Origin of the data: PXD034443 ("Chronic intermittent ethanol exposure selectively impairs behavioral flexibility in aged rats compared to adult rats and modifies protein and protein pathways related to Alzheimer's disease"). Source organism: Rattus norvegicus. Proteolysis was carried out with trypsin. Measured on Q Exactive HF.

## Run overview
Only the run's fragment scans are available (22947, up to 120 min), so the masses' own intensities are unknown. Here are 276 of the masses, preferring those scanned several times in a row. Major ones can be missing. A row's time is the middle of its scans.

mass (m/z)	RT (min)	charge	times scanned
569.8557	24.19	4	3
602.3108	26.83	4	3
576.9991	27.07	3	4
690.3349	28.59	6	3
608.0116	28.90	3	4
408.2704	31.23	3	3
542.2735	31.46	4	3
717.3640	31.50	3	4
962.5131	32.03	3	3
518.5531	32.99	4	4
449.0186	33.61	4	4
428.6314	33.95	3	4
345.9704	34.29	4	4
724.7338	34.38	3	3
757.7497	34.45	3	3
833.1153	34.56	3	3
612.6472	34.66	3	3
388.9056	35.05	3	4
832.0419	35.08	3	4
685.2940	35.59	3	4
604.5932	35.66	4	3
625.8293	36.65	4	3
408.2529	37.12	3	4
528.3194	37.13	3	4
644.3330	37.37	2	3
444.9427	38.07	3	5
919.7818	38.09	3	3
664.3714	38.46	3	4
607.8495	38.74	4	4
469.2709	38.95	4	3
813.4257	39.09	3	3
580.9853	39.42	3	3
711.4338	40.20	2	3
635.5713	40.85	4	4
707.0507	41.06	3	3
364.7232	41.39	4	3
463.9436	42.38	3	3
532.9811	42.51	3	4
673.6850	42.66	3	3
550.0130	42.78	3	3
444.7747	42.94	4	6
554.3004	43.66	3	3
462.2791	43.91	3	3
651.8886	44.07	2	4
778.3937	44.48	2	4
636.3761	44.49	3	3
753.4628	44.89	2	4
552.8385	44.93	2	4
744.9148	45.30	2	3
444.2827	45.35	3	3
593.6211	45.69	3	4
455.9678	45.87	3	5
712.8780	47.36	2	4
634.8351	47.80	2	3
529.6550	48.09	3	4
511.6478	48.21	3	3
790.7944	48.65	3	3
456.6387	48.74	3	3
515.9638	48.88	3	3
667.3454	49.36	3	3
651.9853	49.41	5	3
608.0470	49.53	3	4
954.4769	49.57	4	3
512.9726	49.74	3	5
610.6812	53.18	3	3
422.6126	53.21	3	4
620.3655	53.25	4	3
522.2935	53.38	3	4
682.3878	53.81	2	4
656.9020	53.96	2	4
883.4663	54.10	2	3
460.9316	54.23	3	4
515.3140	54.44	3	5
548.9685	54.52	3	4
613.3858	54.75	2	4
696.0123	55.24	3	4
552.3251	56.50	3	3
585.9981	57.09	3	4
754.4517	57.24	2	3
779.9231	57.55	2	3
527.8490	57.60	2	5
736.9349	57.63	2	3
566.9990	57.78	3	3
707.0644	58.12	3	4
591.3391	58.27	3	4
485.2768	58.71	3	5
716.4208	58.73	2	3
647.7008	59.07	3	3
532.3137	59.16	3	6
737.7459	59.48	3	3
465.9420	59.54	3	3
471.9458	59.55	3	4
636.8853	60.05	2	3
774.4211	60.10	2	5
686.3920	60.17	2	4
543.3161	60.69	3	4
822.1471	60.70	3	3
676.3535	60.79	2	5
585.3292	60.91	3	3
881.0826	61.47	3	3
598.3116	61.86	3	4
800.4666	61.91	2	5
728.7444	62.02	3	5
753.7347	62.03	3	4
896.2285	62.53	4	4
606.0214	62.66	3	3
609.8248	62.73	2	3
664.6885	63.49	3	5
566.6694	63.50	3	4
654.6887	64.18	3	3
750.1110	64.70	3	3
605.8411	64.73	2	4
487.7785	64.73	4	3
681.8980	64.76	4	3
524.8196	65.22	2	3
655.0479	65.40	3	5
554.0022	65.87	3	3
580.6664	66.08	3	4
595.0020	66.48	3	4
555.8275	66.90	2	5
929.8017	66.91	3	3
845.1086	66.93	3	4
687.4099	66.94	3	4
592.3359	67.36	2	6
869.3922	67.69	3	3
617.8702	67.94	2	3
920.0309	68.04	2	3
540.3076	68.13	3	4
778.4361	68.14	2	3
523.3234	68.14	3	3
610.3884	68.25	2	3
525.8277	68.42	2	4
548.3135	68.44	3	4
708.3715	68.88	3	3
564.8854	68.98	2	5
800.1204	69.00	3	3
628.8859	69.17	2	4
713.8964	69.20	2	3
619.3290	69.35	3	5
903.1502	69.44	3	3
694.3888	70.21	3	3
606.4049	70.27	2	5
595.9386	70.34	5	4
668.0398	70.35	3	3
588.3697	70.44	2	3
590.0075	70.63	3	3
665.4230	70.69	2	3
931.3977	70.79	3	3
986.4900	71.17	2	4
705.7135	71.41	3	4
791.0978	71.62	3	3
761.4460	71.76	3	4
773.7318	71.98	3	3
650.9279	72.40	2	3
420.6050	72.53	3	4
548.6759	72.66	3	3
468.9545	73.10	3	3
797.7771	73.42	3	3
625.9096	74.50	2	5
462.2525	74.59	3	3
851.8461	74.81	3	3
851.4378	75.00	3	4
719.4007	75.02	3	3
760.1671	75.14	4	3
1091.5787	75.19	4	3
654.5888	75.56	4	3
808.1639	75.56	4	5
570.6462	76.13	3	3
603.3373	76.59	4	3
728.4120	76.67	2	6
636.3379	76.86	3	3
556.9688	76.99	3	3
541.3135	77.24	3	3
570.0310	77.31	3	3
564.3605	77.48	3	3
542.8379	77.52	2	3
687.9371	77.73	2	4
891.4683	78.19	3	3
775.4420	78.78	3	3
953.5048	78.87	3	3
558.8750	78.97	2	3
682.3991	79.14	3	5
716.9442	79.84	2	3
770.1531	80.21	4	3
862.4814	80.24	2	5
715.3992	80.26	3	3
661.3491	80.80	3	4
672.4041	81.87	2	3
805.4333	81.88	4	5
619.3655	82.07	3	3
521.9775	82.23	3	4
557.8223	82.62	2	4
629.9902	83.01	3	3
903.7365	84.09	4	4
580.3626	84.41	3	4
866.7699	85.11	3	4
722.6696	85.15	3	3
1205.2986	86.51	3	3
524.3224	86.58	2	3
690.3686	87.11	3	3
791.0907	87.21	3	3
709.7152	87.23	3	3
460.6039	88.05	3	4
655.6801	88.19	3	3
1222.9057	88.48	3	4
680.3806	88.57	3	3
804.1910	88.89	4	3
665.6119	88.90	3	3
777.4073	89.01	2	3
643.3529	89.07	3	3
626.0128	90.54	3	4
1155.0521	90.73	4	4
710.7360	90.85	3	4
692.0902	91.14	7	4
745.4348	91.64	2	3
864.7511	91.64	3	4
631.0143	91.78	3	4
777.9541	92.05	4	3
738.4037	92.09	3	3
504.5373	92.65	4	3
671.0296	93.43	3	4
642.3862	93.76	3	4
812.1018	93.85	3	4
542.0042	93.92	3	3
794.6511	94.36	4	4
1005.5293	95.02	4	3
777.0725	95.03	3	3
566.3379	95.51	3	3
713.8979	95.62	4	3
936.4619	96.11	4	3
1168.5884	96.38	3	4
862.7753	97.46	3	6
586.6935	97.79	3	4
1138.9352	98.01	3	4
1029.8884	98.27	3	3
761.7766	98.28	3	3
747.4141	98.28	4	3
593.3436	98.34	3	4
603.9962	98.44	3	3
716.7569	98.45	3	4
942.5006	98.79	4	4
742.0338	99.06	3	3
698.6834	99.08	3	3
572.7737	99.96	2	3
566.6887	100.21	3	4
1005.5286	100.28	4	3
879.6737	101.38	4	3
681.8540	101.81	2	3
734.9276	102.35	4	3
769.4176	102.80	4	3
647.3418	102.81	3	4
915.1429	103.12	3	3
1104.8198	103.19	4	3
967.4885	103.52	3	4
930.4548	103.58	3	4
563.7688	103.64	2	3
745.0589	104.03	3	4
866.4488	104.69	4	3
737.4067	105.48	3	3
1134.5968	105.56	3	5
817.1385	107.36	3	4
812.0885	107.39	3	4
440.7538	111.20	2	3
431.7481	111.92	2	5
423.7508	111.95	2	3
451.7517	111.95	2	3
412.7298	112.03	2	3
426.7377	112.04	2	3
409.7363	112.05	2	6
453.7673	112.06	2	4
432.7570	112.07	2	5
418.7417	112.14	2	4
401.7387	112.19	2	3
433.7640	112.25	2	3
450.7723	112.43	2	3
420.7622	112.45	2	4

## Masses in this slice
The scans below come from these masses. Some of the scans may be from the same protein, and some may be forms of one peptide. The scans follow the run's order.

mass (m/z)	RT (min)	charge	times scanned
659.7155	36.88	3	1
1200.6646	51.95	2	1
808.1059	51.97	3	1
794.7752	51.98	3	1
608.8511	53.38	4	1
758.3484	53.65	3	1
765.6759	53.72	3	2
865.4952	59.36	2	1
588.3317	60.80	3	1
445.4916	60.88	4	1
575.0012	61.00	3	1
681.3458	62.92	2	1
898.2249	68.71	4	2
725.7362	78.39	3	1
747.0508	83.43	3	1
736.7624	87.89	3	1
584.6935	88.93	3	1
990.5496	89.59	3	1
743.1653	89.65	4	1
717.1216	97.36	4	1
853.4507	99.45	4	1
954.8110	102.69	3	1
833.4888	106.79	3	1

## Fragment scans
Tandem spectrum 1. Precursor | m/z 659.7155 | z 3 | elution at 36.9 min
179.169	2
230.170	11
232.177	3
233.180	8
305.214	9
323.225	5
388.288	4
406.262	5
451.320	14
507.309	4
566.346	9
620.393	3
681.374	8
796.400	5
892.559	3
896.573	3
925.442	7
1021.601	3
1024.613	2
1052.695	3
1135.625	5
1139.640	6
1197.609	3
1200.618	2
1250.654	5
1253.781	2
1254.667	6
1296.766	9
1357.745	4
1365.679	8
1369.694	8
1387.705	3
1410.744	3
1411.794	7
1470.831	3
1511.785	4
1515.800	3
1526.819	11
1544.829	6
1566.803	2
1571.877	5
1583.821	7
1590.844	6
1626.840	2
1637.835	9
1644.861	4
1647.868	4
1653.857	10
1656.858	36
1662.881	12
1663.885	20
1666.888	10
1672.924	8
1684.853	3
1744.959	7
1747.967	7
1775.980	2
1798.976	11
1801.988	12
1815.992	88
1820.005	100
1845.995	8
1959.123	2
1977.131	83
Best match: [+304.2071]-TTLK[+304.2071]EDDDK[+304.2071]
Assignment confidence: 90%
Runners-up: none in contention
Assigned peaks: 305.214 = whole tag; 406.262 = b1; 451.320 = y1; 507.309 = b2; 566.346 = y2; 620.393 = b3; 681.374 = y3; 796.400 = y4; 925.442 = y5; 1052.695 = b4; 1296.766 = b6; 1357.745 = y6; 1411.794 = b7; 1470.831 = y7; 1526.819 = b8; 1571.877 = y8; 1977.131 = precursor

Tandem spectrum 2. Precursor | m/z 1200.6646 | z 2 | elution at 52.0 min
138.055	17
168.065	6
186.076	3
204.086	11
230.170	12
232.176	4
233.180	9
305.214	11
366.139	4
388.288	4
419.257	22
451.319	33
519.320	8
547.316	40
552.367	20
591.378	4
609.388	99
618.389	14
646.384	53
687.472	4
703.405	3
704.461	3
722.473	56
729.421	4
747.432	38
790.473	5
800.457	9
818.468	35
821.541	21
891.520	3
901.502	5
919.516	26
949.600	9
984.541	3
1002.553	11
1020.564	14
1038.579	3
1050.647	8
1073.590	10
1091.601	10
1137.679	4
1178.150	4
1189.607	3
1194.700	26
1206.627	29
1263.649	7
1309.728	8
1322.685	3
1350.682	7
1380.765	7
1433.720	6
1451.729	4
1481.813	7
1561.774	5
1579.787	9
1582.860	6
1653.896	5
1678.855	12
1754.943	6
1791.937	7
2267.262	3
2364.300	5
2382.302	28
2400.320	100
Best match: [+304.2071]-NQVTATTADGSTQVIGTK[+304.2071]
Assignment confidence: 99%
Runners-up: none in contention
Assigned peaks: 305.214 = whole tag; 419.257 = b1; 451.319 = y1; 519.320 = a2; 547.316 = b2; 552.367 = y2; 591.378 = y3-18; 609.388 = y3; 618.389 = a3; 646.384 = b3; 704.461 = y4-18; 722.473 = y4; 729.421 = b4-18; 747.432 = b4; 790.473 = a5; 800.457 = b5-18; 818.468 = b5; 821.541 = y5; 891.520 = a6; 901.502 = b6-18; 919.516 = b6; 949.600 = y6; 1002.553 = b7-18; 1020.564 = b7; 1050.647 = y7; 1073.590 = b8-18; 1091.601 = b8; 1137.679 = y8; 1189.607 = b9-17; 1194.700 = y9; 1206.627 = b9; 1263.649 = b10; 1309.728 = y10; 1322.685 = a11; 1350.682 = b11; 1380.765 = y11; 1433.720 = b12-18; 1451.729 = b12; 1481.813 = y12; 1561.774 = b13-18; 1579.787 = b13; 1582.860 = y13; 1653.896 = y14; 1678.855 = b14; 1754.943 = y15; 1791.937 = b15; 2400.320 = precursor

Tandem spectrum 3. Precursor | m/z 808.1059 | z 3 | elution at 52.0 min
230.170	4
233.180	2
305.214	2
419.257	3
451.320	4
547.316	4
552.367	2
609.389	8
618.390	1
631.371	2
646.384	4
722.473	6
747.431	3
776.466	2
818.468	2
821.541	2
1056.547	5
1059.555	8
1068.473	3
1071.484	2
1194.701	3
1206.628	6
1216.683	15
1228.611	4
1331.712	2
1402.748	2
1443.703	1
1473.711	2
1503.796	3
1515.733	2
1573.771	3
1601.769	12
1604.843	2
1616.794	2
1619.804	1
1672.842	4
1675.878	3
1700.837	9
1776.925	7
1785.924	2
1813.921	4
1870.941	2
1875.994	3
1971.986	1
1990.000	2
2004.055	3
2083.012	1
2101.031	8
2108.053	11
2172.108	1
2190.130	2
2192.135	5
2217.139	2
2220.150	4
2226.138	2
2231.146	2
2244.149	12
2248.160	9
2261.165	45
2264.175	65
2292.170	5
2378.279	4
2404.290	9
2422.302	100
Relative to scan 2, this peptide measures about 21.98 Da heavier. Shared peaks include that scan's b4, b5, y1, y2, y3, y4, y5 and y9. Moved by the same mass: that scan's b9 to 1228.611, b12 to 1473.711, b13 to 1601.769, b14 to 1700.837, b15 to 1813.921.
Best match: [+304.2071]-NQVTATTADGSTQVIGTK[+304.2071], carrying a sodium ion in place of a proton (+21.982 Da) at an undetermined site
Assignment confidence: 90%
Runners-up: none in contention
Assigned peaks: 305.214 = whole tag; 419.257 = b1; 451.320 = y1; 547.316 = b2; 552.367 = y2; 609.389 = y3; 618.390 = a3; 646.384 = b3; 722.473 = y4; 747.431 = b4; 818.468 = b5; 821.541 = y5; 1194.701 = y9; 1228.611 = b9; 1331.712 = y10; 1402.748 = y11; 1473.711 = b12; 1503.796 = y12; 1573.771 = a13; 1601.769 = b13; 1604.843 = y13; 1672.842 = a14; 1675.878 = y14; 1700.837 = b14; 1776.925 = y15; 1785.924 = a15; 1813.921 = b15; 1870.941 = b16; 1875.994 = y16; 1971.986 = b17; 2004.055 = y17; 2422.302 = precursor

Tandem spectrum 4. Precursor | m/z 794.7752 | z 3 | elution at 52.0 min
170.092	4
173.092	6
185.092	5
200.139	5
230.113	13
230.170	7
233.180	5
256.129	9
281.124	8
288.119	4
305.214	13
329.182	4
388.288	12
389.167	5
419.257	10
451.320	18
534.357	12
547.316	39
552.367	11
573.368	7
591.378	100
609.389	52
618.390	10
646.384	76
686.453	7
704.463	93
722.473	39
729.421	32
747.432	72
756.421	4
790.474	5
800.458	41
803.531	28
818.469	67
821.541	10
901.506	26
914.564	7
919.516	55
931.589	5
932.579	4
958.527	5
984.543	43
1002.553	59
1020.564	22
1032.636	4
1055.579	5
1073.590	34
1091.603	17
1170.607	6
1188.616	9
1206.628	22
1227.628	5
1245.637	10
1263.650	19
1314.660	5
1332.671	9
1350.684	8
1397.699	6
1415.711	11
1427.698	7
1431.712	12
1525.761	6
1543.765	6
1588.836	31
Best match: unassigned

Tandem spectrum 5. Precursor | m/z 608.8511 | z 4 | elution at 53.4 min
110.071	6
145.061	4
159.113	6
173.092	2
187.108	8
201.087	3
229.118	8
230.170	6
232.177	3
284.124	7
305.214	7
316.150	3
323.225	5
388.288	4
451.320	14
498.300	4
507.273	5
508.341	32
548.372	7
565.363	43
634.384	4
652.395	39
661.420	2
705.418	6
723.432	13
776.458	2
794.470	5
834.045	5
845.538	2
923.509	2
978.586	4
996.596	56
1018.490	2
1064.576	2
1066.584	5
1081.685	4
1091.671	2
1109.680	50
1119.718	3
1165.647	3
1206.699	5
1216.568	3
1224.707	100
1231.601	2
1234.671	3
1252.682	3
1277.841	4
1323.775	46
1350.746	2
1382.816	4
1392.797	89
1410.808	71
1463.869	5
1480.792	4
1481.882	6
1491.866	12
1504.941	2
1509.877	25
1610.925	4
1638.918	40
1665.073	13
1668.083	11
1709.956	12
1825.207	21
Best match: [+304.2071]-SDGK[+304.2071]IDVSVEAASGGK[+304.2071]
Assignment confidence: 99%
Runners-up: none in contention
Assigned peaks: 145.061 = internal-SG; 159.113 = internal-VS-28; 173.092 = internal-EA-28; 187.108 = internal-VS; 201.087 = internal-EA; 229.118 = internal-ID; 305.214 = whole tag; 316.150 = internal-SVE; 451.320 = y1; 507.273 = b2; 508.341 = y2; 565.363 = y3; 634.384 = y4-18; 652.395 = y4; 661.420 = internal-K[+304.2071]ID; 705.418 = y5-18; 723.432 = y5; 776.458 = y6-18; 794.470 = y6; 923.509 = y7; 978.586 = b4-18; 996.596 = b4; 1081.685 = a5; 1091.671 = b5-18; 1109.680 = b5; 1206.699 = b6-18; 1224.707 = b6; 1323.775 = b7; 1382.816 = a8; 1392.797 = b8-18; 1410.808 = b8; 1481.882 = a9; 1491.866 = b9-18; 1509.877 = b9; 1610.925 = a10; 1638.918 = b10; 1709.956 = b11

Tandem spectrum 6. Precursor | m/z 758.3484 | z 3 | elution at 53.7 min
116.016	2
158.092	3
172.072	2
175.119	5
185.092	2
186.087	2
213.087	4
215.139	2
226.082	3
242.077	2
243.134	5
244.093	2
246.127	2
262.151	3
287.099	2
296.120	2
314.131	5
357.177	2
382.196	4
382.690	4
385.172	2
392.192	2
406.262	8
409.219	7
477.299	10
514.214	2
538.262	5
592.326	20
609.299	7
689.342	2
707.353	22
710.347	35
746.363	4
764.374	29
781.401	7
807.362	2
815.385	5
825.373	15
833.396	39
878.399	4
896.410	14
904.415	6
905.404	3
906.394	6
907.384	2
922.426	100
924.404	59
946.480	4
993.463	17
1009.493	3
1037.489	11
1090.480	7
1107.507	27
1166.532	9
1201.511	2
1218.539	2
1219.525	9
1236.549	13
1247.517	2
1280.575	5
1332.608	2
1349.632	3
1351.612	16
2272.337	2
Best match: [+304.2071]-TADDGC[+57.0215]LENAPDTAEFSR
Assignment confidence: 99%
Runners-up: none in contention
Assigned peaks: 158.092 = y1-17; 175.119 = y1; 185.092 = internal-PD-28; 186.087 = internal-NA; 213.087 = internal-PD; 215.139 = internal-LE-28; 226.082 = internal-EN-18; 243.134 = internal-LE; 244.093 = internal-EN; 262.151 = y2; 357.177 = internal-LEN; 385.172 = internal-APDT; 392.192 = y3-17; 406.262 = b1; 409.219 = y3; 477.299 = b2; 514.214 = internal-PDTAE; 538.262 = y4; 592.326 = b3; 609.299 = y5; 689.342 = b4-18; 707.353 = b4; 710.347 = y6; 746.363 = b5-18; 764.374 = b5; 807.362 = y7-18; 825.373 = y7; 896.410 = a6; 904.415 = y8-18; 905.404 = y8-17; 906.394 = b6-18; 922.426 = y8; 924.404 = b6; 993.463 = y9; 1009.493 = a7; 1037.489 = b7; 1090.480 = y10-17; 1107.507 = y10; 1166.532 = b8; 1218.539 = y11-18; 1219.525 = y11-17; 1236.549 = y11; 1280.575 = b9; 1332.608 = y12-17; 1349.632 = y12; 1351.612 = b10

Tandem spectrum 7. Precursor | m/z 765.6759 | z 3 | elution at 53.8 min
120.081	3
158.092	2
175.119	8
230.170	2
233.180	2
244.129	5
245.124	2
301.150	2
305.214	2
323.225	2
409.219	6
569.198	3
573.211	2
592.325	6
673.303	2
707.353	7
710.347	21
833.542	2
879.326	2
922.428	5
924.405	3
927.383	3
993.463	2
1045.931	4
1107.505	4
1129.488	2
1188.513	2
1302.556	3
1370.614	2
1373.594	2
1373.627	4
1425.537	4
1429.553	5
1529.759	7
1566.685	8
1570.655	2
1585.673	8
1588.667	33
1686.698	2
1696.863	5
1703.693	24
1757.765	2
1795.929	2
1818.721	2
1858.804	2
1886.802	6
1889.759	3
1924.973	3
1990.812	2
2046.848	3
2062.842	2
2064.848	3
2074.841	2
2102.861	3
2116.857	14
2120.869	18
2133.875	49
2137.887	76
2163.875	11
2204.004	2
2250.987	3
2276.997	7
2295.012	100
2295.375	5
Compared with scan 6, the neutral mass is about 21.98 Da heavier. Recurring here: scan 6's b4, b6, y1, y3, y6, y8, y9 and y10. Shifted by that mass: that scan's b8 to 1188.513, b9 to 1302.556, b10 to 1373.594.
Best match: [+304.2071]-TADDGC[+57.0215]LENAPDTAEFSR with a sodium ion in place of a proton (+21.982 Da) (unlocalised)
Assignment confidence: 90%
Runners-up: none in contention
Assigned peaks: 120.081 = Imm-F; 158.092 = y1-17; 175.119 = y1; 245.124 = y2-17; 305.214 = whole tag; 409.219 = y3; 592.325 = b3; 707.353 = b4; 710.347 = y6; 922.428 = y8; 924.405 = b6; 993.463 = y9; 1107.505 = y10; 1188.513 = b8; 1302.556 = b9; 1373.594 = b10; 1570.655 = y14-18; 1585.673 = b12; 1588.667 = y14; 1703.693 = y15; 1757.765 = b14; 1818.721 = y16; 1858.804 = a15; 1886.802 = b15; 1889.759 = y17; 2295.012 = precursor

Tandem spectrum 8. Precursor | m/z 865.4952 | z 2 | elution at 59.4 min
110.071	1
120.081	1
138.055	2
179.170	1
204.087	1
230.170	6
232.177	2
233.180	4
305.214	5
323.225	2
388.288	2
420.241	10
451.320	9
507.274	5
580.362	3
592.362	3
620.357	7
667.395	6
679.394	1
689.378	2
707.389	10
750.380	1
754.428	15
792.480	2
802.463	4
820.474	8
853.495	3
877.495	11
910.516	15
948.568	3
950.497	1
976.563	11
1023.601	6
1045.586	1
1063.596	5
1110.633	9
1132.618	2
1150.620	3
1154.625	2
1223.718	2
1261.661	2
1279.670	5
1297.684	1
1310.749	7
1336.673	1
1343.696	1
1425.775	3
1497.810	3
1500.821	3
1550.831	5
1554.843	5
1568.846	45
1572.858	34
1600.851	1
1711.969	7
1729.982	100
Best match: [+304.2071]-DSLSLGVSSEK[+304.2071]
Assignment confidence: 99%
Runners-up: none in contention
Assigned peaks: 305.214 = whole tag; 420.241 = b1; 451.320 = y1; 507.274 = b2; 580.362 = y2; 592.362 = a3; 620.357 = b3; 667.395 = y3; 679.394 = a4; 689.378 = b4-18; 707.389 = b4; 754.428 = y4; 792.480 = a5; 802.463 = b5-18; 820.474 = b5; 853.495 = y5; 877.495 = b6; 910.516 = y6; 948.568 = a7; 976.563 = b7; 1023.601 = y7; 1045.586 = b8-18; 1063.596 = b8; 1110.633 = y8; 1132.618 = b9-18; 1150.620 = b9; 1223.718 = y9; 1261.661 = b10-18; 1279.670 = b10; 1310.749 = y10; 1729.982 = precursor

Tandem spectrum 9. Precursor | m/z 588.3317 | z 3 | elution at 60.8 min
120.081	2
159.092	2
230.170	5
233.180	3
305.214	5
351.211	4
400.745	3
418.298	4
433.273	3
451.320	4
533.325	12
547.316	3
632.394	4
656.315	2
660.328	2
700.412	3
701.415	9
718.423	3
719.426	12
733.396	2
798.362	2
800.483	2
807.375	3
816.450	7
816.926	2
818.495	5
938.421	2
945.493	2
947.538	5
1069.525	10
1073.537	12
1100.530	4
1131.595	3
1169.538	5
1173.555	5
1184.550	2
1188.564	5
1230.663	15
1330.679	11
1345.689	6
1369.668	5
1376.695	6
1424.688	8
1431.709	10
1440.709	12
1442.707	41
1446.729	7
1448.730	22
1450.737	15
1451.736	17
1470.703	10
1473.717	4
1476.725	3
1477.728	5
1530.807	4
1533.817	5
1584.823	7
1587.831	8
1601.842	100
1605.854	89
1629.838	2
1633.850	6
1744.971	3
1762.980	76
Best match: none found

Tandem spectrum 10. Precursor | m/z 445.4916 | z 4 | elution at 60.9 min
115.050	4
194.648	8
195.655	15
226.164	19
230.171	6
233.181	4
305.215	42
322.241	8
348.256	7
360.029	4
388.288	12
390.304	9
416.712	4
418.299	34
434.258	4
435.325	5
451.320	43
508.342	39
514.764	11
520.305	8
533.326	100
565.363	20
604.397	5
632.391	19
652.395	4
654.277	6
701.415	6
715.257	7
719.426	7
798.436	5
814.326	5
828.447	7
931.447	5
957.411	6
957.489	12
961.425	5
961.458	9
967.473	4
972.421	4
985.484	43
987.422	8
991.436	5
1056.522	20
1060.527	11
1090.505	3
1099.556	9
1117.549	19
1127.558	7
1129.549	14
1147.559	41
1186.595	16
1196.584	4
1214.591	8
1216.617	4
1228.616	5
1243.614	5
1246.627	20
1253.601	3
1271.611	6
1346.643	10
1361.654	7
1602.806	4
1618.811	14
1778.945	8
Compared with scan 5, the neutral mass is about 653.44 Da lighter. Shared peaks include that scan's y1, y2, y3 and y4. Moved by the same mass: scan 5's b10 to 985.484 (b6 here), b11 to 1056.522 (b7 here).
Best match: [+304.2071]-IDVSVEAASGGK[+304.2071] and a calcium ion in place of two protons (+37.947 Da), position not fixed by the fragments
Assignment confidence: 90%
Runners-up: none in contention
Assigned peaks: 115.050 = internal-GG; 226.164 = y1^2; 305.215 = whole tag; 390.304 = a1; 418.299 = b1; 451.320 = y1; 508.342 = y2; 533.326 = b2; 565.363 = y3; 604.397 = a3; 632.391 = b3; 652.395 = y4; 701.415 = b4-18; 719.426 = b4; 957.489 = a6; 961.458 = y7; 967.473 = b6-18; 985.484 = b6; 1056.522 = b7; 1060.527 = y8; 1099.556 = a8; 1127.558 = b8; 1129.549 = y9-18; 1147.559 = y9; 1186.595 = a9; 1196.584 = b9-18; 1214.591 = b9; 1228.616 = y10-18; 1243.614 = a10; 1246.627 = y10; 1253.601 = b10-18; 1271.611 = b10; 1361.654 = y11; 1778.945 = precursor

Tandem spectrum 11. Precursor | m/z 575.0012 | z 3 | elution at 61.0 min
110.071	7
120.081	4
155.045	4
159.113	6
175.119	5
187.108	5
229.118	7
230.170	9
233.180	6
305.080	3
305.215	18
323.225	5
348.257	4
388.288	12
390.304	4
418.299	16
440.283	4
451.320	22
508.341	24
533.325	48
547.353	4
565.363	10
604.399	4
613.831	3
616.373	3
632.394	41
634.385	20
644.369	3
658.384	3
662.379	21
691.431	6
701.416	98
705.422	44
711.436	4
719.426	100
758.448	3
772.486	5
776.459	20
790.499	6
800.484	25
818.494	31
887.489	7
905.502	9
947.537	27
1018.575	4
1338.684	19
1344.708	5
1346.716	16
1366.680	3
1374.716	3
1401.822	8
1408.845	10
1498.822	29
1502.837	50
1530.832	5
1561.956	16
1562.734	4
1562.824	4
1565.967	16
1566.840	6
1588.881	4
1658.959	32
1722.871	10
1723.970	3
Compared with scan 10, the neutral mass is about 55.96 Da lighter. Recurring here: scan 10's b1, b2, b3, b4, y1, y2 and y3. Shifted by that mass: scan 10's y7 to 905.502.
Best match: [+304.2071]-IDVSVEAAS[-18.0106]GGK[+304.2071]
Assignment confidence: 90%
Runners-up: none in contention
Assigned peaks: 159.113 = internal-VS-28; 187.108 = internal-VS; 229.118 = internal-VE; 305.215 = whole tag; 390.304 = a1; 418.299 = b1; 451.320 = y1; 508.341 = y2; 533.325 = b2; 547.353 = y3-18; 565.363 = y3; 604.399 = a3; 616.373 = y4-18; 632.394 = b3; 634.385 = y4; 691.431 = a4; 701.416 = b4-18; 705.422 = y5; 719.426 = b4; 758.448 = y6-18; 776.459 = y6; 790.499 = a5; 800.484 = b5-18; 818.494 = b5; 887.489 = y7-18; 905.502 = y7; 947.537 = b6; 1018.575 = b7

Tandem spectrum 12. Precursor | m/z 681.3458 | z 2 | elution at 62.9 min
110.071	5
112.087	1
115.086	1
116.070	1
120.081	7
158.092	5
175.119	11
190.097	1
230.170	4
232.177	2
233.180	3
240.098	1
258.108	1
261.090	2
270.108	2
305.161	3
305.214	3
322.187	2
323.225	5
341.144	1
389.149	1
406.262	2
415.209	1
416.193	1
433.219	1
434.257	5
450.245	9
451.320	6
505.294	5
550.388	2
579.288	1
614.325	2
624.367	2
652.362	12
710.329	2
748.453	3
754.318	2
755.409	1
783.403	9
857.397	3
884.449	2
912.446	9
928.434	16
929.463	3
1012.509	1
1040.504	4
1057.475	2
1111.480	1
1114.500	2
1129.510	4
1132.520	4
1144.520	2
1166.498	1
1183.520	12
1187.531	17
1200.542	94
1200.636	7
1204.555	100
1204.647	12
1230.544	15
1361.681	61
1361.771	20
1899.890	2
Best match: [+304.2071]-EAFMEQFR
Assignment confidence: 99%
Runners-up: none in contention
Assigned peaks: 112.087 = Imm-R-17; 120.081 = Imm-F; 158.092 = y1-17; 175.119 = y1; 305.161 = y2-17; 305.214 = whole tag; 322.187 = y2; 389.149 = internal-MEQ; 406.262 = a1; 433.219 = y3-17; 434.257 = b1; 450.245 = y3; 505.294 = b2; 579.288 = y4; 624.367 = a3; 652.362 = b3; 710.329 = y5; 755.409 = a4; 783.403 = b4; 857.397 = y6; 884.449 = a5; 912.446 = b5; 928.434 = y7; 1012.509 = a6; 1040.504 = b6; 1361.681 = precursor

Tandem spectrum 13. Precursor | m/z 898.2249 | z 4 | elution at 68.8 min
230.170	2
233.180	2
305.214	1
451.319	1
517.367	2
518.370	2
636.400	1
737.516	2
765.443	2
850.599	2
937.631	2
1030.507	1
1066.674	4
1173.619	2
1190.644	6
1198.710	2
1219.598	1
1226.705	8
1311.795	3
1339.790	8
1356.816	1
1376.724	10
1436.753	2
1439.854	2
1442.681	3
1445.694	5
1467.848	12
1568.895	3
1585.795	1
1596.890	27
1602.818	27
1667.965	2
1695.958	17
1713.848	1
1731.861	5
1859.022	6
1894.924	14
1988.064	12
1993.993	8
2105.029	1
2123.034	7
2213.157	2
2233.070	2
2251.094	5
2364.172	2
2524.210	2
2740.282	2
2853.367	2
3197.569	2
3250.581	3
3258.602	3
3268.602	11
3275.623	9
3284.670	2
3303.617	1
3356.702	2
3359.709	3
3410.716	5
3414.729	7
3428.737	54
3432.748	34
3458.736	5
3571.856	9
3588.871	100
Best match: [+304.2071]-K[+304.2071]LSEC[+57.0215]LQEVYEPEWPGRDEANK[+304.2071]
Assignment confidence: 99%
Runners-up: none in contention
Assigned peaks: 305.214 = whole tag; 451.319 = y1; 636.400 = y3; 737.516 = b1; 765.443 = y4; 850.599 = b2; 937.631 = b3; 1066.674 = b4; 1173.619 = y8-17; 1190.644 = y8; 1198.710 = a5; 1226.705 = b5; 1311.795 = a6; 1339.790 = b6; 1376.724 = y9; 1439.854 = a7; 1467.848 = b7; 1568.895 = a8; 1585.795 = y11-17; 1596.890 = b8; 1602.818 = y11; 1667.965 = a9; 1695.958 = b9; 1713.848 = y12-18; 1731.861 = y12; 1859.022 = b10; 1894.924 = y13; 1988.064 = b11; 1993.993 = y14; 2105.029 = y15-18; 2123.034 = y15; 2233.070 = y16-18; 2251.094 = y16; 2364.172 = y17; 2524.210 = y18; 2740.282 = y20; 2853.367 = y21

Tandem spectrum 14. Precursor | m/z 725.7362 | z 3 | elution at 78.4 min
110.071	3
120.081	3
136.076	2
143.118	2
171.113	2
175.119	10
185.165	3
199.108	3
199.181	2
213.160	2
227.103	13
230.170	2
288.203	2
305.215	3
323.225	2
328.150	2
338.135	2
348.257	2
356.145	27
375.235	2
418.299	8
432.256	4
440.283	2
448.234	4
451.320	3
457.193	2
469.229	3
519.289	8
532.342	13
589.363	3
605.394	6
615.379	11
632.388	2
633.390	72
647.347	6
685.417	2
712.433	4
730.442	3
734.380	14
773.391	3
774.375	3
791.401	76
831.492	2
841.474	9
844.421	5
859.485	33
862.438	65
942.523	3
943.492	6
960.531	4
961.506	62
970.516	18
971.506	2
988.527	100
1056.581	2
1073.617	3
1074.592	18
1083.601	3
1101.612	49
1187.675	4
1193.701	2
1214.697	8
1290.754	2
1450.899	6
Best match: [+304.2071]-LNTPEELIVAGSQSGSIR
Assignment confidence: 99%
Runners-up: none in contention
Assigned peaks: 143.118 = internal-VA-28; 171.113 = internal-VA; 175.119 = y1; 185.165 = internal-IV-28; 199.108 = internal-TP; 213.160 = internal-IV; 227.103 = internal-PE; 288.203 = y2; 305.215 = whole tag; 328.150 = internal-TPE; 338.135 = internal-PEE-18; 356.145 = internal-PEE; 375.235 = y3; 418.299 = b1; 432.256 = y4; 457.193 = internal-TPEE; 469.229 = internal-PEEL; 519.289 = y5; 532.342 = b2; 605.394 = a3; 615.379 = b3-18; 633.390 = b3; 647.347 = y6; 712.433 = b4-18; 730.442 = b4; 734.380 = y7; 773.391 = y8-18; 774.375 = y8-17; 791.401 = y8; 831.492 = a5; 841.474 = b5-18; 844.421 = y9-18; 859.485 = b5; 862.438 = y9; 943.492 = y10-18; 960.531 = a6; 961.506 = y10; 970.516 = b6-18; 971.506 = b6-17; 988.527 = b6; 1056.581 = y11-18; 1073.617 = a7; 1074.592 = y11; 1083.601 = b7-18; 1101.612 = b7; 1187.675 = y12; 1214.697 = b8

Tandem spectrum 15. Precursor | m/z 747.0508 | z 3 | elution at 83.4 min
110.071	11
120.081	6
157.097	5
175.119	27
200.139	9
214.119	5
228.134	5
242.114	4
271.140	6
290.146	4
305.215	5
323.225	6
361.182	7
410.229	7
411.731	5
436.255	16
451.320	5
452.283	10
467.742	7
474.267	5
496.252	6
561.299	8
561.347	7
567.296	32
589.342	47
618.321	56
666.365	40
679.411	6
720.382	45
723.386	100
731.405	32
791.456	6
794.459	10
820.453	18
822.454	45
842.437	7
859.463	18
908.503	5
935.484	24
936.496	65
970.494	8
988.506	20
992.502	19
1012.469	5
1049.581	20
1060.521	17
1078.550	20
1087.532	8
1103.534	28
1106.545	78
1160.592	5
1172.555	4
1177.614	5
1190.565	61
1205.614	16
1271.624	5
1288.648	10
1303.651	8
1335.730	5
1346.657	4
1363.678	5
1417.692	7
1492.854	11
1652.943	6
Best match: [+304.2071]-MMVGVNISDEQLGSIADR
Assignment confidence: 99%
Runners-up: none in contention
Assigned peaks: 157.097 = internal-VG; 175.119 = y1; 200.139 = internal-NI-28; 214.119 = internal-VN; 228.134 = internal-NI; 271.140 = internal-GVN; 290.146 = y2; 305.215 = whole tag; 361.182 = y3; 436.255 = b1; 474.267 = y4; 561.299 = y5; 567.296 = b2; 618.321 = y6; 666.365 = b3; 723.386 = b4; 731.405 = y7; 794.459 = a5; 822.454 = b5; 842.437 = y8-17; 859.463 = y8; 908.503 = a6; 936.496 = b6; 970.494 = y9-18; 988.506 = y9; 1049.581 = b7; 1103.534 = y10; 1172.555 = y11-18; 1190.565 = y11; 1303.651 = y12; 1417.692 = y13

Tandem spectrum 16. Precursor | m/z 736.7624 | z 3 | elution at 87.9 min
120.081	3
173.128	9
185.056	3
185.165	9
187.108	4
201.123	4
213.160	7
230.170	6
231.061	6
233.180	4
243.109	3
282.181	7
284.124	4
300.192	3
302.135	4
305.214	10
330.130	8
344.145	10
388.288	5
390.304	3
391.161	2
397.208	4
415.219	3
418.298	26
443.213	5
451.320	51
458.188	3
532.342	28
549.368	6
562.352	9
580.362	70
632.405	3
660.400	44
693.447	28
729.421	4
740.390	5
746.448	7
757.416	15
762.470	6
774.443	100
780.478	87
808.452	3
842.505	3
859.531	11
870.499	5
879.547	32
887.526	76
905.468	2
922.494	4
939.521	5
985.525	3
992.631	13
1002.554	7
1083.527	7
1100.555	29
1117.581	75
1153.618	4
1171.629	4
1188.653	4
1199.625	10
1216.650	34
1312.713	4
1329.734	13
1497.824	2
Best match: [+304.2071]-LNQNLN[+0.9840]DVLVSLEK[+304.2071]
Assignment confidence: 99%
Runners-up: none in contention
Assigned peaks: 173.128 = internal-SL-28; 185.165 = internal-VL-28; 187.108 = internal-VS; 201.123 = internal-SL; 213.160 = internal-VL; 231.061 = internal-N[+0.9840]D; 243.109 = internal-NQ; 282.181 = internal-LVS-18; 300.192 = internal-LVS; 305.214 = whole tag; 330.130 = internal-N[+0.9840]DV; 344.145 = internal-LN[+0.9840]D; 390.304 = a1; 418.298 = b1; 443.213 = internal-LN[+0.9840]DV; 451.320 = y1; 458.188 = internal-NLN[+0.9840]D; 532.342 = b2; 562.352 = y2-18; 580.362 = y2; 632.405 = a3; 660.400 = b3; 693.447 = y3; 746.448 = a4; 757.416 = b4-17; 762.470 = y4-18; 774.443 = b4; 780.478 = y4; 859.531 = a5; 870.499 = b5-17; 879.547 = y5; 887.526 = b5; 985.525 = b6-17; 992.631 = y6; 1002.554 = b6; 1100.555 = b7-17; 1117.581 = b7; 1188.653 = a8; 1199.625 = b8-17; 1216.650 = b8; 1312.713 = b9-17; 1329.734 = b9; 1497.824 = b11-18

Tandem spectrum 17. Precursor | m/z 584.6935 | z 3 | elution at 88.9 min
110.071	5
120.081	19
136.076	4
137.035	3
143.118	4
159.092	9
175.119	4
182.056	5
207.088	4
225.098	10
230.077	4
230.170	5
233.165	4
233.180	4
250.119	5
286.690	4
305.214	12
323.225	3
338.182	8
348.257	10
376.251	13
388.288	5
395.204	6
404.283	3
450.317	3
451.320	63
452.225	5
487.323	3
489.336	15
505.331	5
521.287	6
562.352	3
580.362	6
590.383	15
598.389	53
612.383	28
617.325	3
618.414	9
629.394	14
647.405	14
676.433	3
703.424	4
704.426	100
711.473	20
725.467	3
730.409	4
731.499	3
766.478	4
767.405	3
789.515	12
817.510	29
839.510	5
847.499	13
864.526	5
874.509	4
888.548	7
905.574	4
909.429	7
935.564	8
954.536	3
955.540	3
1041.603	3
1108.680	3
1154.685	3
Best match: [+304.2071]-ALTGGIAH[+15.9949]LFK[+304.2071]
Assignment confidence: 90%
Runners-up: none in contention
Assigned peaks: 110.071 = Imm-H; 120.081 = Imm-F; 225.098 = internal-AH[+15.9949]; 305.214 = whole tag; 338.182 = internal-IAH[+15.9949]; 348.257 = a1; 376.251 = b1; 395.204 = internal-GIAH[+15.9949]; 451.320 = y1; 489.336 = b2; 590.383 = b3; 598.389 = y2; 629.394 = b4-18; 647.405 = b4; 676.433 = a5; 704.426 = b5; 711.473 = y3; 789.515 = a6; 817.510 = b6; 847.499 = y4-17; 864.526 = y4; 888.548 = b7; 935.564 = y5; 1041.603 = b8; 1154.685 = b9

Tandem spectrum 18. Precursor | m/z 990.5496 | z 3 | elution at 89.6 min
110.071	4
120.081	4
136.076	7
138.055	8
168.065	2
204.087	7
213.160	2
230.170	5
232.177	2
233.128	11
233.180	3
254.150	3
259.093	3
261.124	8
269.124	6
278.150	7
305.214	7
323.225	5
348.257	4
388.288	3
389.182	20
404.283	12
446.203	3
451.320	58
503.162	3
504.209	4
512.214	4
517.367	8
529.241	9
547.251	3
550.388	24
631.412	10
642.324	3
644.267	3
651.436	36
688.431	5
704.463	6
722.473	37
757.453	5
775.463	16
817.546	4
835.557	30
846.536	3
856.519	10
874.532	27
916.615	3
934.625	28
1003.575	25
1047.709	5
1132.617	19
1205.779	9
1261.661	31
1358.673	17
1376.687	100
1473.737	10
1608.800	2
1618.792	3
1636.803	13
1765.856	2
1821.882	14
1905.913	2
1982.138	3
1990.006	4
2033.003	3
Best match: [+304.2071]-VLNGSVEEEDPYQGTIVLATVK[+304.2071]
Assignment confidence: 99%
Runners-up: none in contention
Assigned peaks: 136.076 = Imm-Y; 213.160 = internal-IV; 233.128 = internal-PY-28; 259.093 = internal-EE; 261.124 = internal-PY; 305.214 = whole tag; 389.182 = internal-PYQ; 404.283 = b1; 446.203 = internal-PYQG; 451.320 = y1; 503.162 = internal-EEED; 504.209 = internal-DPYQ; 517.367 = b2; 547.251 = internal-PYQGT; 550.388 = y2; 631.412 = b3; 651.436 = y3; 688.431 = b4; 704.463 = y4-18; 722.473 = y4; 757.453 = b5-18; 775.463 = b5; 817.546 = y5-18; 835.557 = y5; 846.536 = a6; 856.519 = b6-18; 874.532 = b6; 916.615 = y6-18; 934.625 = y6; 1003.575 = b7; 1047.709 = y7; 1132.617 = b8; 1205.779 = y9; 1261.661 = b9; 1358.673 = b10-18; 1376.687 = b10; 1473.737 = b11; 1608.800 = a12; 1618.792 = b12-18; 1636.803 = b12; 1821.882 = b14; 1905.913 = b15-17

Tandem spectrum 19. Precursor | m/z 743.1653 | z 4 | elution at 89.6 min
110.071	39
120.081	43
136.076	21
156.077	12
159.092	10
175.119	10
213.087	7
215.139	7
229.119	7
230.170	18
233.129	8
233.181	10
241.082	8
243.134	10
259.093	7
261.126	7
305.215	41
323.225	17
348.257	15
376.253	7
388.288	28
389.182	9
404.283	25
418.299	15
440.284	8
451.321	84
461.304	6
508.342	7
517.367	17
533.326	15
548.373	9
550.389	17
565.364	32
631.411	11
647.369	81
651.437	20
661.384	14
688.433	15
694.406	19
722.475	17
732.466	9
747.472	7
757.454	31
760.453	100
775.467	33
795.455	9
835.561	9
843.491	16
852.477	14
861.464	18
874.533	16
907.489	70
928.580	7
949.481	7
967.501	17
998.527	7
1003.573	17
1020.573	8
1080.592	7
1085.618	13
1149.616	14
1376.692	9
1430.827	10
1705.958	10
Same neutral mass as scan 18, at another charge and at about the same time. Shared peaks include scan 18's b6, b7, b10, y1, y2, y3, y4 and y5.
Best match: [+304.2071]-VLNGSVEEEDPYQGTIVLATVK[+304.2071]
Assignment confidence: 99%
Runners-up: none in contention
Assigned peaks: 136.076 = Imm-Y; 305.215 = whole tag; 389.182 = internal-PYQ; 404.283 = b1; 451.321 = y1; 517.367 = b2; 550.389 = y2; 631.411 = b3; 651.437 = y3; 688.433 = b4; 722.475 = y4; 747.472 = a5; 757.454 = b5-18; 775.467 = b5; 835.561 = y5; 874.533 = b6; 1003.573 = b7; 1376.692 = b10

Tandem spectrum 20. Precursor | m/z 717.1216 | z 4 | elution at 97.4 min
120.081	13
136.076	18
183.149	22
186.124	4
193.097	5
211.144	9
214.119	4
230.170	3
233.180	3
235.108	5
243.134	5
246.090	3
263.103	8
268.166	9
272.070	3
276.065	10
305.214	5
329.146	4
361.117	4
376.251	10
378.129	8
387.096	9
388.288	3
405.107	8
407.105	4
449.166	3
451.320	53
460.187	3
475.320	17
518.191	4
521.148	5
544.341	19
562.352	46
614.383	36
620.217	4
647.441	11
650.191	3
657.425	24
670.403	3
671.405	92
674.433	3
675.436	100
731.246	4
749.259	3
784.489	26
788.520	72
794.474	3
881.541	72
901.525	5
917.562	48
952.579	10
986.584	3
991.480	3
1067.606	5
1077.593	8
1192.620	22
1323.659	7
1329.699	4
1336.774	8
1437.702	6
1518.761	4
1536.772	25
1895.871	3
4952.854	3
Best match: [+304.2071]-AVSIIEC[+57.0215]DMNVDFDAPLGYK[+304.2071]
Assignment confidence: 99%
Runners-up: none in contention
Assigned peaks: 120.081 = Imm-F; 136.076 = Imm-Y; 183.149 = internal-PL-28; 186.124 = internal-NV-28; 211.144 = internal-PL; 214.119 = internal-NV; 235.108 = internal-DF-28; 243.134 = internal-IE; 246.090 = internal-MN; 263.103 = internal-DF; 268.166 = internal-PLG; 276.065 = internal-C[+57.0215]D; 305.214 = whole tag; 329.146 = internal-NVD; 361.117 = internal-DMN; 376.251 = b1; 378.129 = internal-DFD; 387.096 = internal-EC[+57.0215]D-18; 405.107 = internal-EC[+57.0215]D; 407.105 = internal-C[+57.0215]DM; 449.166 = internal-DFDA; 451.320 = y1; 460.187 = internal-DMNV; 475.320 = b2; 518.191 = internal-IEC[+57.0215]D; 521.148 = internal-C[+57.0215]DMN; 544.341 = b3-18; 562.352 = b3; 614.383 = y2; 647.441 = a4; 657.425 = b4-18; 671.405 = y3; 675.436 = b4; 784.489 = y4; 788.520 = b5; 881.541 = y5; 917.562 = b6; 952.579 = y6; 1067.606 = y7; 1077.593 = b7; 1192.620 = b8; 1323.659 = b9; 1329.699 = y9; 1437.702 = b10; 1518.761 = b11-18; 1536.772 = b11; 1895.871 = b14-18

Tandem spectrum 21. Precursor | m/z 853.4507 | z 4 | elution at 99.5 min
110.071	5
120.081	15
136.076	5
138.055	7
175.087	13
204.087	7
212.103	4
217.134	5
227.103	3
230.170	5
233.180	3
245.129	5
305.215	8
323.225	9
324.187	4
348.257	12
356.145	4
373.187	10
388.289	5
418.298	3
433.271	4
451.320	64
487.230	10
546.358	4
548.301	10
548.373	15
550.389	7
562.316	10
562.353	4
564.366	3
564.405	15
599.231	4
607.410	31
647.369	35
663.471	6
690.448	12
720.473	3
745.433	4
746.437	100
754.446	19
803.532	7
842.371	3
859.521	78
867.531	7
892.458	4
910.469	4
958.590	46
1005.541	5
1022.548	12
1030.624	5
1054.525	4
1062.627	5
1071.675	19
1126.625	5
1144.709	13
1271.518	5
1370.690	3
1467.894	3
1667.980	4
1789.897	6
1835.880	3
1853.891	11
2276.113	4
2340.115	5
Best match: [+304.2071]-AGDVVLVIPFQNPEEQDEGW[+15.9949]LM[+15.9949]GVK[+304.2071]
Assignment confidence: 75%
Runners-up: none in contention
Assigned peaks: 120.081 = Imm-F; 212.103 = internal-NP; 217.134 = internal-PF-28; 227.103 = internal-PE; 245.129 = internal-PF; 305.215 = whole tag; 348.257 = a1; 356.145 = internal-PEE; 373.187 = internal-PFQ; 433.271 = b2; 451.320 = y1; 487.230 = internal-PFQN; 548.301 = b3; 550.389 = y2; 599.231 = internal-PEEQD; 607.410 = y3; 647.369 = b4; 690.448 = y4-64; 746.437 = b5; 754.446 = y4; 803.532 = y5-64; 859.521 = b6; 867.531 = y5; 958.590 = b7; 1062.627 = y7-64; 1071.675 = b8; 1126.625 = y7; 1370.690 = y9; 1789.897 = y13-64; 1835.880 = y13-18; 1853.891 = y13; 2276.113 = y17-64; 2340.115 = y17

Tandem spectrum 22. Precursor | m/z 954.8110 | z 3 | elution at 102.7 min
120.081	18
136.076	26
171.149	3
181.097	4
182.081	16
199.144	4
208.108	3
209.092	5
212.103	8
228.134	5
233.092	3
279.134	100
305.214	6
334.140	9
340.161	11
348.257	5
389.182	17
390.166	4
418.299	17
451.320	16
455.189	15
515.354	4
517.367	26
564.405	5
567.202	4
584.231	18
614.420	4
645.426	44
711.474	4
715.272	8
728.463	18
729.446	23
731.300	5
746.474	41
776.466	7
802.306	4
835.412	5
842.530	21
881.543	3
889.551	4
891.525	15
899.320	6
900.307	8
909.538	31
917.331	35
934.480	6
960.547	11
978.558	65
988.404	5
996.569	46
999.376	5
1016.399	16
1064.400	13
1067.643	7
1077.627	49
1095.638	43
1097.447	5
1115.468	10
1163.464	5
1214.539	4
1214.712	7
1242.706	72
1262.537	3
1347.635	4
Best match: [+304.2071]-LVQTYSVFPNQDEMSDVVVQPY
Assignment confidence: 90%
Runners-up: none in contention
Assigned peaks: 120.081 = Imm-F; 136.076 = Imm-Y; 171.149 = internal-VV-28; 182.081 = y1; 199.144 = internal-VV; 212.103 = internal-PN; 228.134 = internal-VQ; 279.134 = y2; 305.214 = whole tag; 340.161 = internal-PNQ; 389.182 = y3-18; 390.166 = y3-17; 418.299 = b1; 455.189 = internal-PNQD; 517.367 = b2; 584.231 = internal-PNQDE; 645.426 = b3; 715.272 = internal-PNQDEM; 728.463 = b4-18; 729.446 = b4-17; 746.474 = b4; 881.543 = a5; 891.525 = b5-18; 909.538 = b5; 978.558 = b6-18; 996.569 = b6; 1067.643 = a7; 1077.627 = b7-18; 1095.638 = b7; 1214.712 = a8; 1242.706 = b8

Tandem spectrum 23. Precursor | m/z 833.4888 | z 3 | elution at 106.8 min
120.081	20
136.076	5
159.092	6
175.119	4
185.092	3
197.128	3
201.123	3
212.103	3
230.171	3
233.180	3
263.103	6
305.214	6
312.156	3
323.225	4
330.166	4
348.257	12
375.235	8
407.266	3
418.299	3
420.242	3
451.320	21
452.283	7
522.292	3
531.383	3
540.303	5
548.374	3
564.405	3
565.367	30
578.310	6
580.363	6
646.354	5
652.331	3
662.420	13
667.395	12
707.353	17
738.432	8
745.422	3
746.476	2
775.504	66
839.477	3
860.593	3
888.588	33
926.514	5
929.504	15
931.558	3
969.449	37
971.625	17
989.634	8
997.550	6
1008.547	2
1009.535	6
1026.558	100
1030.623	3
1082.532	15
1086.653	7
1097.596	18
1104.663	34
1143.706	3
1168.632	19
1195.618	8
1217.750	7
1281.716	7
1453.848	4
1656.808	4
Best match: [+304.2071]-FLPLITDILAAPPSVGVDISR
Assignment confidence: 99%
Runners-up: none in contention
Assigned peaks: 120.081 = Imm-F; 175.119 = y1; 185.092 = internal-PS; 201.123 = internal-IS; 305.214 = whole tag; 312.156 = internal-ITD-18; 330.166 = internal-ITD; 375.235 = y3; 452.283 = b1; 540.303 = internal-PLITD; 565.367 = b2; 646.354 = y6; 662.420 = b3; 745.422 = y7; 775.504 = b4; 860.593 = a5; 888.588 = b5; 929.504 = y9; 971.625 = b6-18; 989.634 = b6; 1008.547 = y10-18; 1009.535 = y10-17; 1026.558 = y10; 1086.653 = b7-18; 1097.596 = y11; 1104.663 = b7; 1168.632 = y12; 1217.750 = b8; 1281.716 = y13
Probable co-eluting peptide: [+304.2071]-DSAEFDLLFENAFDQWVASTASEK[+304.2071], 4+, precursor 832.92. Ions: 451.320 = y1; 578.310 = b3; 580.363 = y2; 667.395 = y3; 707.353 = b4; 738.432 = y4; 839.477 = y5; 926.514 = y6; 969.449 = b6; 997.550 = y7; 1082.532 = b7; 1195.618 = b8; 1656.808 = b12

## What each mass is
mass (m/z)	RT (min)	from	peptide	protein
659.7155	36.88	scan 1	[+304.2071]-TTLK[+304.2071]EDDDK[+304.2071]	Ckap5
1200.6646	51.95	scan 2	[+304.2071]-NQVTATTADGSTQVIGTK[+304.2071]	Dld
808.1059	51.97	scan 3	[+304.2071]-NQVTATTADGSTQVIGTK[+304.2071] with a sodium ion in place of a proton (+21.982 Da); the site is not settled	Dld
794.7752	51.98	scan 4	unlabelled	-
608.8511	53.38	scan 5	[+304.2071]-SDGK[+304.2071]IDVSVEAASGGK[+304.2071]	Dld
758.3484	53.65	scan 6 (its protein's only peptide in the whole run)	[+304.2071]-TADDGC[+57.0215]LENAPDTAEFSR	Scg5 (rests on one peptide)
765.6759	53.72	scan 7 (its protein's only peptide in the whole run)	[+304.2071]-TADDGC[+57.0215]LENAPDTAEFSR and a sodium ion in place of a proton (+21.982 Da), position not fixed by the fragments	Scg5 (rests on one peptide)
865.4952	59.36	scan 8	[+304.2071]-DSLSLGVSSEK[+304.2071]	Atg2b
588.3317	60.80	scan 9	unlabelled	-
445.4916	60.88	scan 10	[+304.2071]-IDVSVEAASGGK[+304.2071] and a calcium ion in place of two protons (+37.947 Da), position not fixed by the fragments	Dld
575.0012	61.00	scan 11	[+304.2071]-IDVSVEAAS[-18.0106]GGK[+304.2071]	Dld
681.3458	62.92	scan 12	[+304.2071]-EAFMEQFR	Tubg1
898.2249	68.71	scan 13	[+304.2071]-K[+304.2071]LSEC[+57.0215]LQEVYEPEWPGRDEANK[+304.2071]	Bin1
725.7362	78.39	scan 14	[+304.2071]-LNTPEELIVAGSQSGSIR	Katnb1
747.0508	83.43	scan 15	[+304.2071]-MMVGVNISDEQLGSIADR	Chp1
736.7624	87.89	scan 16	[+304.2071]-LNQNLN[+0.9840]DVLVSLEK[+304.2071]	Bin1
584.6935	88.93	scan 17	[+304.2071]-ALTGGIAH[+15.9949]LFK[+304.2071]	Dld
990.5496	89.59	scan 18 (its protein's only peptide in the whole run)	[+304.2071]-VLNGSVEEEDPYQGTIVLATVK[+304.2071]	Mtr (rests on one peptide)
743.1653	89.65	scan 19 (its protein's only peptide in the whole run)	[+304.2071]-VLNGSVEEEDPYQGTIVLATVK[+304.2071]	Mtr (rests on one peptide)
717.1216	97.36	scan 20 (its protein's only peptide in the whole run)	[+304.2071]-AVSIIEC[+57.0215]DMNVDFDAPLGYK[+304.2071]	Ufd1 (rests on one peptide)
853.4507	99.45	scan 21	[+304.2071]-AGDVVLVIPFQNPEEQDEGW[+15.9949]LM[+15.9949]GVK[+304.2071] (uncertain)	Bin1, if the peptide is right
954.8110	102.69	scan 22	[+304.2071]-LVQTYSVFPNQDEMSDVVVQPY	Tubg1
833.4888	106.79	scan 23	[+304.2071]-FLPLITDILAAPPSVGVDISR	Katnb1

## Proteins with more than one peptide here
- Scans 2, 3, 5, 10, 11 and 17: 4 peptides of Dihydrolipoyl dehydrogenase, mitochondrial (Dld, Q6P6R2). These scans cover residues 133-143, 160-177 and 285-300 of its 509 residues.
- Scans 12 and 22: 2 peptides of Tubulin gamma-1 chain (Tubg1, P83888). These scans cover residues 165-186 and 402-409 of its 451 residues.
- Scans 13 and 16: 2 peptides of Myc box-dependent-interacting protein 1 (Bin1, O08839). These scans cover residues 81-102 and 259-272 of its 588 residues. Scan 21 may belong here too.
- Scans 14 and 23: 2 peptides of Katanin p80 WD40 repeat-containing subunit B1 (Katnb1, A0A0G2JX20). These scans cover residues 71-88 and 593-613 of its 659 residues.